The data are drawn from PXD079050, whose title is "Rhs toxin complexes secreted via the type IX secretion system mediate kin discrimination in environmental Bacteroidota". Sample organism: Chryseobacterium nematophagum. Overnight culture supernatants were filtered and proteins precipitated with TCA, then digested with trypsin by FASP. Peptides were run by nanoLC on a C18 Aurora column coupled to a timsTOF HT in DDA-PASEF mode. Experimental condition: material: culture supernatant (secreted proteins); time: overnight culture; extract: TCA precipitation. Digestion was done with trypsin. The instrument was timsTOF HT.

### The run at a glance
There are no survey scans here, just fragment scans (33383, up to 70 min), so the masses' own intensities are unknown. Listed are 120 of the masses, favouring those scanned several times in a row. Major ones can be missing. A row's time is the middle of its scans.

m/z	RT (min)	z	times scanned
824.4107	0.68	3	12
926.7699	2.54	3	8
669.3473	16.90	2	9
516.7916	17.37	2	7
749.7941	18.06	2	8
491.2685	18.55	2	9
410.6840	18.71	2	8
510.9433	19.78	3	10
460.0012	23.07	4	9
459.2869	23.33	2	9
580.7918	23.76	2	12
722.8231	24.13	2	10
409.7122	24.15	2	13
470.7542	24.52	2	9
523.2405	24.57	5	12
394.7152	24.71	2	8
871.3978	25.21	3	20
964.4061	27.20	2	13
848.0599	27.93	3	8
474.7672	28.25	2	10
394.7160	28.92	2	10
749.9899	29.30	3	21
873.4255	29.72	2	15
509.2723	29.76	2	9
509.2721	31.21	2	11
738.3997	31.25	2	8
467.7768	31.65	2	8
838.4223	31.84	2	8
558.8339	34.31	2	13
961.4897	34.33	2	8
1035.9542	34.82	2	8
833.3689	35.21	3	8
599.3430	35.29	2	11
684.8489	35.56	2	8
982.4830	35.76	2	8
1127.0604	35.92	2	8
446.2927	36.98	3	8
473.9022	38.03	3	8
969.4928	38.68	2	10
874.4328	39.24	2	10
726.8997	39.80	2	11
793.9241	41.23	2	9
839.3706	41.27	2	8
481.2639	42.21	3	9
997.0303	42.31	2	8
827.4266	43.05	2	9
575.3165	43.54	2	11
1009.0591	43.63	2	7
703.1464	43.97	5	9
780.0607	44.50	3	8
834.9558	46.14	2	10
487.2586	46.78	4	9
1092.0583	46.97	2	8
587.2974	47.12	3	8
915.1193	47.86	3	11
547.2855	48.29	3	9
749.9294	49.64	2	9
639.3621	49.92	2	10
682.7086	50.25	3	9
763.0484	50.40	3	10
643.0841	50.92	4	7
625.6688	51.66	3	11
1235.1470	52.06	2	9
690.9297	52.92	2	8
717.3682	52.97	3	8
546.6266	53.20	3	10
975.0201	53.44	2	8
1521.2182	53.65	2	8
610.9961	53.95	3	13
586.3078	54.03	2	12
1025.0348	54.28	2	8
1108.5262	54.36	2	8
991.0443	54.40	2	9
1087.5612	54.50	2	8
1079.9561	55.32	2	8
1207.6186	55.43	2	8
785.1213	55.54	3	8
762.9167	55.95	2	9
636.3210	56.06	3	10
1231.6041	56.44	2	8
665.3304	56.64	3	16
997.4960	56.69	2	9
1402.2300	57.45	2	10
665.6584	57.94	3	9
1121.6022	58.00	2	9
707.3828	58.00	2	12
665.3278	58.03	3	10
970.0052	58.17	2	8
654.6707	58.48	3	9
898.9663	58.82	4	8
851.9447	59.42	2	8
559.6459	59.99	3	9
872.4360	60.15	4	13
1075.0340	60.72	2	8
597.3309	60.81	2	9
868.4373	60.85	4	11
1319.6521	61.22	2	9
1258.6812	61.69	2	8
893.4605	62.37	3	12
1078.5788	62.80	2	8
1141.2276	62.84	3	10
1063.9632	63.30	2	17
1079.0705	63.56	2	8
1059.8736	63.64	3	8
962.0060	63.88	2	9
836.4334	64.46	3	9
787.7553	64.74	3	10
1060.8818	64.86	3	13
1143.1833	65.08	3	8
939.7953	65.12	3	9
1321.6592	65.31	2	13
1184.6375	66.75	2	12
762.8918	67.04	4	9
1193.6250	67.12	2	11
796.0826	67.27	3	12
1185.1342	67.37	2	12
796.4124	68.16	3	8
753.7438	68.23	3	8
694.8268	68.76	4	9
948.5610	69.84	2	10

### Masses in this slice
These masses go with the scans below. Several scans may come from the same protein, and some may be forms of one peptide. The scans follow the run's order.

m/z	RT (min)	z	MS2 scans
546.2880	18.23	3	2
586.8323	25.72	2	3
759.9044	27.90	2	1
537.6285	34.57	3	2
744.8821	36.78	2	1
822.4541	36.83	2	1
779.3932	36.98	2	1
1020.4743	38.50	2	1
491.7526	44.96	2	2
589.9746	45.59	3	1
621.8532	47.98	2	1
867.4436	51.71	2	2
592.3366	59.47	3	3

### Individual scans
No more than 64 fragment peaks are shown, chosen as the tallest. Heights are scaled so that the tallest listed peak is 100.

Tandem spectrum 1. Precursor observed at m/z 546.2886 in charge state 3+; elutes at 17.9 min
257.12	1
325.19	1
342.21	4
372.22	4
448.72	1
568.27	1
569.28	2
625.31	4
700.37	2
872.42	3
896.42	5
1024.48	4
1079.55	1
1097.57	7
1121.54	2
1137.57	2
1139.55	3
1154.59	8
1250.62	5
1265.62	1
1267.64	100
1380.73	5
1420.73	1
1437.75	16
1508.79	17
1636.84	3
Fragment matches:
1024.48: y9
1137.57: y10
569.28: y10(2+)
1508.79: y13
Proposed sequence: KKENINIDFSTAEK
Confidence in the match: 0.35
Other candidates: -
From: type I site-specific deoxyribonuclease (D1631_09820, A0A3M7TH16), if the peptide is right

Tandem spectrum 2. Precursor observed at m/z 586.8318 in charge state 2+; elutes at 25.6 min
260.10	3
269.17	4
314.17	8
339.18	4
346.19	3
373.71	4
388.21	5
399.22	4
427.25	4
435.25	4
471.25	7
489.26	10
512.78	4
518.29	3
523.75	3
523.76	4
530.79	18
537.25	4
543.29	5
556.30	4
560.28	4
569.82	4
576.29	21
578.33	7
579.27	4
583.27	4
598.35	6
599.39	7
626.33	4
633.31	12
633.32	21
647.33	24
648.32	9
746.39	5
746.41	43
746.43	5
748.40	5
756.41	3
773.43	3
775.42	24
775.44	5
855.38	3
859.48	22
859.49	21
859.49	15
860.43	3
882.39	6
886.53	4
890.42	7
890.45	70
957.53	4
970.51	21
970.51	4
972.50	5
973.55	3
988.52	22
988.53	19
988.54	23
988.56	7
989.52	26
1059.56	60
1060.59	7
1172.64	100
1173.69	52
Fragment matches:
518.29: y4
633.32: y5
746.41: y6
373.71: y6(2+)
859.49: y7
988.53: y8
1059.56: y9
314.17: b3
427.25: b4
970.51: y8-18
471.25: int ELLD
Proposed sequence: IAELLDDQKK
Confidence in the match: 0.99
Other candidates: -
From: Phospholipase C, phosphocholine-specific (D1632_18070, A0A3M7L658)

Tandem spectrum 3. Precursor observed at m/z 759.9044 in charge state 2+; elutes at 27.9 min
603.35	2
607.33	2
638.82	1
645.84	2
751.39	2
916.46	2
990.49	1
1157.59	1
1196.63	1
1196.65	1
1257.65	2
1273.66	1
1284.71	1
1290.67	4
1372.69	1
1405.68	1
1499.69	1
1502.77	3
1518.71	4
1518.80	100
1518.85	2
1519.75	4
Fragment matches:
603.35: y5
607.33: y10(2+)
916.46: b8
1157.59: b10
1372.69: b12
1196.63: y10-17
751.39: precursor-17(2+)
1518.80: precursor
Proposed sequence: YAAPERLDLQNTK
Confidence in the match: 0.90
Other candidates: -
From: Phospholipase C, phosphocholine-specific (D1632_18070, A0A3M7L658)

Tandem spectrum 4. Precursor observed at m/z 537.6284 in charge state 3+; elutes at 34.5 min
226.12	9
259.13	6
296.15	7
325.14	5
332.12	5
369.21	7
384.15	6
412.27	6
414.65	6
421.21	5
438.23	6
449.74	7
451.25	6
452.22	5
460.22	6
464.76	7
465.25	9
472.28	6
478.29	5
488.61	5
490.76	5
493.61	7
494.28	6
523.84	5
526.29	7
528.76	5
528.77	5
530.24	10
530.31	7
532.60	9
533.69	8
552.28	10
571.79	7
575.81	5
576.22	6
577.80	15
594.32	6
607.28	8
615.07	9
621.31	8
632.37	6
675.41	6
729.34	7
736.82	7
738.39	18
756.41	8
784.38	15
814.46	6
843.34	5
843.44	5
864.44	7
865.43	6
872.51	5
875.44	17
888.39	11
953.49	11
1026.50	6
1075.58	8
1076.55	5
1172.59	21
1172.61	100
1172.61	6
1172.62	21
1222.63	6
Fragment matches:
738.39: y5
875.44: y6
438.23: y6(2+)
1172.61: y9
1222.63: b10
259.13: y2-17
577.80: y9-18(2+)
226.12: b2-17
621.31: int PSLHW
784.38: int PSLHWY
Proposed sequence: NKPVPSLHWYLEK
Confidence in the match: 0.90
Other candidates: -
From: Phospholipase C, phosphocholine-specific (D1632_18070, A0A3M7L658)

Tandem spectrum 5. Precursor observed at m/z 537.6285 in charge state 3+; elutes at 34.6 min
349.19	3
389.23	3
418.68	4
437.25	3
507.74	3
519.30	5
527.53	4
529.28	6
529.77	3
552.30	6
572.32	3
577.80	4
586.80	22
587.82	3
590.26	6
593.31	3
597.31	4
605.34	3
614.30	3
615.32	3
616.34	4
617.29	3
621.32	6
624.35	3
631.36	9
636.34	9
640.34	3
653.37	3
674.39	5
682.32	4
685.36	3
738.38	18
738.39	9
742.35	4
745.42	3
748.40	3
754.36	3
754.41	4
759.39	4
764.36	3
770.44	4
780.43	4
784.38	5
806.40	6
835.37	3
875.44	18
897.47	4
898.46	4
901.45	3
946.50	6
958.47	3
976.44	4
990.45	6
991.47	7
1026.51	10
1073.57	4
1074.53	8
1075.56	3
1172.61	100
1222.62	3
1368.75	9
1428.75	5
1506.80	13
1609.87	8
The same precursor as scan 4 and at about the same time. Recurring here: scan 4's b10, y5, y6 and y9.
Fragment matches:
389.23: y3
552.30: y4
738.38: y5
875.44: y6
1075.56: y8
1172.61: y9
586.80: y9(2+)
636.34: y10(2+)
1368.75: y11
437.25: b8(2+)
1222.62: b10
529.28: y8-18(2+)
529.77: y8-17(2+)
577.80: y9-18(2+)
519.30: b5-17
605.34: b6-18
784.38: int PSLHWY
Proposed sequence: NKPVPSLHWYLEK
Confidence in the match: 0.99
Other candidates: -
From: Phospholipase C, phosphocholine-specific (D1632_18070, A0A3M7L658)

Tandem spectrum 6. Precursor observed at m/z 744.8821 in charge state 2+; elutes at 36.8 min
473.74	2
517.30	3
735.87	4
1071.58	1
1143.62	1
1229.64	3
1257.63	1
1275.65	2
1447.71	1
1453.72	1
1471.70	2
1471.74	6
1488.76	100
Fragment matches:
517.30: y3
473.74: y7(2+)
1275.65: y10
1257.63: y10-18
735.87: precursor-18(2+)
1488.76: precursor
Proposed sequence: NVTLDNISDWRR
Confidence in the match: 0.90
Other candidates: -
From: Phospholipase C, phosphocholine-specific (D1632_18070, A0A3M7L658)

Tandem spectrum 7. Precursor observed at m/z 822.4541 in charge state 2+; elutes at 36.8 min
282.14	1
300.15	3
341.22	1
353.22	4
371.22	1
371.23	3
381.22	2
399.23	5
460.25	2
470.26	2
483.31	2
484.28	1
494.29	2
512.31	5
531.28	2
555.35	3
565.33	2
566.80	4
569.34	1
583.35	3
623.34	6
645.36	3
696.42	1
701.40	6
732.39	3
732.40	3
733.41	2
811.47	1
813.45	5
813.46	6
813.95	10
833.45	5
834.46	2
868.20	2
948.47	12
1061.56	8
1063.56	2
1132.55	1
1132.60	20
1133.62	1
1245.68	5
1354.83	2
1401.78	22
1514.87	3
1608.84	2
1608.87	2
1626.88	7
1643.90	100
Fragment matches: nothing assigned
Proposed sequence: no reliable match

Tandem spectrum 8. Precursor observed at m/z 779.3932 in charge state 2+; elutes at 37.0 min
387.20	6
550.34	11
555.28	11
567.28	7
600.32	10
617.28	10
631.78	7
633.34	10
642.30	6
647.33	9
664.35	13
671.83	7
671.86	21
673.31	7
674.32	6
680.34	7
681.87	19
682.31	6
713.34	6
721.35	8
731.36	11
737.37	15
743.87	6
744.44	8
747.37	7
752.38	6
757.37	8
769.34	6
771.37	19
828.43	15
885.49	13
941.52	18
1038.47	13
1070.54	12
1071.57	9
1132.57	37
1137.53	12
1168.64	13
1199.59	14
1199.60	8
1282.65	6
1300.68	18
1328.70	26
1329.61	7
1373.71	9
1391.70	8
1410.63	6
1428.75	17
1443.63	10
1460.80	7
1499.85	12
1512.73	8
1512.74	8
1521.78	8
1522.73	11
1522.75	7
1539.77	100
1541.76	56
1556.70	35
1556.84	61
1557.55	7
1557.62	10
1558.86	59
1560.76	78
Fragment matches:
550.34: y4
828.43: y6
941.52: y7
1199.59: y9
664.35: y10(2+)
1428.75: y11
617.28: b5
713.34: b6-17
Proposed sequence: ETKEEIYDIVYR
Confidence in the match: 0.90
Other candidates: -
From: GNAT family N-acetyltransferase (D1632_04370, A0A3M7LEI9)

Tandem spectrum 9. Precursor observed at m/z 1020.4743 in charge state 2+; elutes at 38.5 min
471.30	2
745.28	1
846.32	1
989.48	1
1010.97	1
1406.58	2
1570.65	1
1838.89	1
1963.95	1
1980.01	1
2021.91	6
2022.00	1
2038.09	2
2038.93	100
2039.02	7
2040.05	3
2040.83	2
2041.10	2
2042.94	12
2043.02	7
Fragment matches:
471.30: y4
745.28: b6
846.32: b7
1406.58: b12
Proposed sequence: NFEGC[Carbamidomethyl]HTDFALNYPQVK
Confidence in the match: 0.90
Other candidates: -
From: DNA-binding response regulator (D1631_09445, A0A3M7THJ9)

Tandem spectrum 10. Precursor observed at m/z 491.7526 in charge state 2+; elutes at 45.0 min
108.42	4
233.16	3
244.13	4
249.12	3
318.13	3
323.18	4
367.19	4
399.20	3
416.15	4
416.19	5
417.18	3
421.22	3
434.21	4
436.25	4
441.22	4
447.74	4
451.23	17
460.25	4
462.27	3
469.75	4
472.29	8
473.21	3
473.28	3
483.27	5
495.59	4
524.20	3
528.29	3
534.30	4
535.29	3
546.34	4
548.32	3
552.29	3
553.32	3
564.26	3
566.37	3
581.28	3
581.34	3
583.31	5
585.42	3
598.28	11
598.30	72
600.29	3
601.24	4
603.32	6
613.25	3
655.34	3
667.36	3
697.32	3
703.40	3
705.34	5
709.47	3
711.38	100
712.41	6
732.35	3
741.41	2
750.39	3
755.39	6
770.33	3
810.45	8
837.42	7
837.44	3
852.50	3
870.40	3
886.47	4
Fragment matches:
451.23: y3
598.30: y4
711.38: y5
810.45: y6
434.21: y3-17
581.28: y4-17
244.13: a3
Proposed sequence: GDVLFEFR
Confidence in the match: 0.95
Other candidates: -
From: Phospholipase C, phosphocholine-specific (D1632_18070, A0A3M7L658)

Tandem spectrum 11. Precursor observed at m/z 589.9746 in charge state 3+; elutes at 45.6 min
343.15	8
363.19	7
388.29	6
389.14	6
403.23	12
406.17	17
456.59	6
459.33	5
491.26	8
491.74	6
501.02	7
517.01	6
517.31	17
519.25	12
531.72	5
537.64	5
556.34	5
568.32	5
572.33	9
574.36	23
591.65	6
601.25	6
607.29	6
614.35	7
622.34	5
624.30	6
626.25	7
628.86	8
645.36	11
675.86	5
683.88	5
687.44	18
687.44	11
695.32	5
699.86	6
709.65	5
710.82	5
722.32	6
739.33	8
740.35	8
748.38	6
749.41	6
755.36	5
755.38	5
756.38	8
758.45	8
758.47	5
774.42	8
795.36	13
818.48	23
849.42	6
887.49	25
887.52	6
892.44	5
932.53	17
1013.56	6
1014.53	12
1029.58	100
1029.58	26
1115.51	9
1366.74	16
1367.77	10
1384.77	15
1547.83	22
Fragment matches:
388.29: y3
459.33: y4
574.36: y5
687.44: y6
818.48: y7
932.53: y8
1029.58: y9
628.86: y11(2+)
1384.77: y12
1547.83: y13
774.42: y13(2+)
626.25: b5
556.34: y5-18
1366.74: y12-18
683.88: y12-18(2+)
722.32: b6-17
343.15: int PNM
406.17: int YQN
519.25: int YQNI
Proposed sequence: GYYQNIPNMIDALKK
Confidence in the match: 0.99
Other candidates: -
From: Phospholipase C, phosphocholine-specific (D1632_18070, A0A3M7L658)

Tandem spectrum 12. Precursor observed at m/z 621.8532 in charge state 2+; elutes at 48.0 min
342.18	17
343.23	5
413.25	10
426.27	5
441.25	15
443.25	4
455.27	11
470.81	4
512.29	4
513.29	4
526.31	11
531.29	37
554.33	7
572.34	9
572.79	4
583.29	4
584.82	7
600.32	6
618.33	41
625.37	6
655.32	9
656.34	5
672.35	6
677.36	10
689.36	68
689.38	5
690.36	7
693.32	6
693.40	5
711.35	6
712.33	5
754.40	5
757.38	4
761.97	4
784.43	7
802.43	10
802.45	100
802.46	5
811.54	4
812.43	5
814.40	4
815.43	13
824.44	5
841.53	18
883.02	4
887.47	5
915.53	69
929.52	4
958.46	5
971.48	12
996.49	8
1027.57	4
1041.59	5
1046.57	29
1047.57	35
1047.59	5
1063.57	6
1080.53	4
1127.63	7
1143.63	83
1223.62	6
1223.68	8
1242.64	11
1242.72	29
Fragment matches:
531.29: y4
618.33: y5
689.36: y6
802.45: y7
915.53: y8
1046.57: y9
1143.63: y10
441.25: b4
554.33: b5
625.37: b6
513.29: y4-18
600.32: y5-18
784.43: y7-18
342.18: int PMI
455.27: int PMII
526.31: int PMIIA
1047.57: y9 13C
Proposed sequence: VPMIIASPWTK
Confidence in the match: 0.99
Other candidates: -
From: Phospholipase C, phosphocholine-specific (D1632_18070, A0A3M7L658)

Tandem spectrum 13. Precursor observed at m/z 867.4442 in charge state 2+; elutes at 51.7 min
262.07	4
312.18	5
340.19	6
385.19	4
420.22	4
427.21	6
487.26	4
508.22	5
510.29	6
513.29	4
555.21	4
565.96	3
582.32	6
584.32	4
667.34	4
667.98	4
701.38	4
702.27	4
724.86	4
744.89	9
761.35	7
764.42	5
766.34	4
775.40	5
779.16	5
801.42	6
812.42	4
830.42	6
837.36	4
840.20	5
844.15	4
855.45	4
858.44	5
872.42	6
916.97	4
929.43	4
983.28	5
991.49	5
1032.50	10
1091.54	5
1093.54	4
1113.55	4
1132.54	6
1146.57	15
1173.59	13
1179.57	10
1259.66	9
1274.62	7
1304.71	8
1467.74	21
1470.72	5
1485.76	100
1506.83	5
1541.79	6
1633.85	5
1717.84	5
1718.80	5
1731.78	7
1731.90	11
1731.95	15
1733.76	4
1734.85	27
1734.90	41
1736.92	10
Fragment matches:
420.22: y3
775.40: y6
1146.57: y9
1259.66: y10
1485.76: y12
701.38: b6
830.42: b7
1467.74: y12-18
812.42: b7-18
858.44: precursor-18(2+)
Proposed sequence: TFPEILEEQNISWK
Confidence in the match: 0.99
Other candidates: -
From: Phospholipase C, phosphocholine-specific (D1632_18070, A0A3M7L658)

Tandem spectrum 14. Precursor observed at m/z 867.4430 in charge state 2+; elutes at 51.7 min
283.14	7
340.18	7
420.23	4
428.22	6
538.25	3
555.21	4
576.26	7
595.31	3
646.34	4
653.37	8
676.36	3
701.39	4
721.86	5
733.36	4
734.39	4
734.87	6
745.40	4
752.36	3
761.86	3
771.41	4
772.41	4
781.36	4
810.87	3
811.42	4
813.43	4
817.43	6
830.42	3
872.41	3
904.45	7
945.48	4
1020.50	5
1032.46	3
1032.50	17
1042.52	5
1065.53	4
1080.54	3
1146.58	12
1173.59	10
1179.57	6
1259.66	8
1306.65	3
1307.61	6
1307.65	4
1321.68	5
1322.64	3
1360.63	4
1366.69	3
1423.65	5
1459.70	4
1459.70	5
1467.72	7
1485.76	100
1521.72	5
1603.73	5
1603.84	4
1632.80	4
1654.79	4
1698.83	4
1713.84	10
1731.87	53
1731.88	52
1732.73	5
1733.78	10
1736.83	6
Same precursor as scan 13 and at about the same time. Recurring here: scan 13's b6, y3, y9, y10 and y12.
Fragment matches:
420.23: y3
904.45: y7
1146.58: y9
1259.66: y10
1485.76: y12
1632.80: y13
701.39: b6
734.39: y12-18(2+)
734.87: y12-17(2+)
340.18: int PEI
Proposed sequence: TFPEILEEQNISWK
Confidence in the match: 0.99
Other candidates: -
From: Phospholipase C, phosphocholine-specific (D1632_18070, A0A3M7L658)

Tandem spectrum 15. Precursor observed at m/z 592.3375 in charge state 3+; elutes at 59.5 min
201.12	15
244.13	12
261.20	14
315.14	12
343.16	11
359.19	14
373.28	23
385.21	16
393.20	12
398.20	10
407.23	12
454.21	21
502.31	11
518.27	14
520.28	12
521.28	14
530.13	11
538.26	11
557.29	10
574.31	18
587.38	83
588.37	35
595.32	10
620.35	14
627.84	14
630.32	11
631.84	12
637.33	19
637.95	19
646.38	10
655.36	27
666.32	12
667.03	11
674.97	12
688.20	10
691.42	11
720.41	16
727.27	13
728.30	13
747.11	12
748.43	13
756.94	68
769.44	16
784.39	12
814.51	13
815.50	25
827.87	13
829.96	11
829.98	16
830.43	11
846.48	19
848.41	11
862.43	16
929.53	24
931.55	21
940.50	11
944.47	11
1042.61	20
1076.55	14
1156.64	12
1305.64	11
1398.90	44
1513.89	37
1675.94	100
Fragment matches:
373.28: y3
587.38: y5
814.51: y7
929.53: y8
1042.61: y9
1156.64: y10
756.94: y13(2+)
1675.94: y14
846.48: b7
538.26: b9(2+)
748.43: y13-17(2+)
829.96: y14-17(2+)
944.47: b8-17
520.28: int YDKL
Proposed sequence: VYDKLNIDNIVDLLK
Confidence in the match: 0.99
Other candidates: -
From: DNA-binding response regulator (D1631_09445, A0A3M7THJ9)

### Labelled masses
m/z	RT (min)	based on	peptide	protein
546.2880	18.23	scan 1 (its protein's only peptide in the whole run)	KKENINIDFSTAEK (only a guess)	type I site-specific deoxyribonuclease (A0A3M7TH16), if the peptide is right (rests on one peptide)
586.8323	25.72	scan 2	IAELLDDQKK	Phospholipase C, phosphocholine-specific (A0A3M7L658)
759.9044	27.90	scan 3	YAAPERLDLQNTK	Phospholipase C, phosphocholine-specific (A0A3M7L658)
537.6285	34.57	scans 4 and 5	NKPVPSLHWYLEK	Phospholipase C, phosphocholine-specific (A0A3M7L658)
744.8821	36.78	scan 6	NVTLDNISDWRR	Phospholipase C, phosphocholine-specific (A0A3M7L658)
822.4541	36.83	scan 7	not assigned	-
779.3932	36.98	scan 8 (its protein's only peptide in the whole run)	ETKEEIYDIVYR	GNAT family N-acetyltransferase (A0A3M7LEI9) (rests on one peptide)
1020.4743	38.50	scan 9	NFEGC[Carbamidomethyl]HTDFALNYPQVK	DNA-binding response regulator (A0A3M7THJ9)
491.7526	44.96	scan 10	GDVLFEFR	Phospholipase C, phosphocholine-specific (A0A3M7L658)
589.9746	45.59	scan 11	GYYQNIPNMIDALKK	Phospholipase C, phosphocholine-specific (A0A3M7L658)
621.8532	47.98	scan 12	VPMIIASPWTK	Phospholipase C, phosphocholine-specific (A0A3M7L658)
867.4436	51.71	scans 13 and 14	TFPEILEEQNISWK	Phospholipase C, phosphocholine-specific (A0A3M7L658)
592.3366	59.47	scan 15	VYDKLNIDNIVDLLK	DNA-binding response regulator (A0A3M7THJ9)

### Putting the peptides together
- Scans 2, 3, 4, 5, 6, 10, 11, 12, 13 and 14: 8 peptides of Phospholipase C, phosphocholine-specific (D1632_18070, A0A3M7L658). These scans cover residues 94-106, 223-236, 277-291, 307-316, 365-372, 491-501, 530-541 and 579-591 of its 783 residues.
- Scans 9 and 15: 2 peptides of DNA-binding response regulator (D1631_09445, A0A3M7THJ9). These scans cover residues 25-41 and 184-198 of its 204 residues.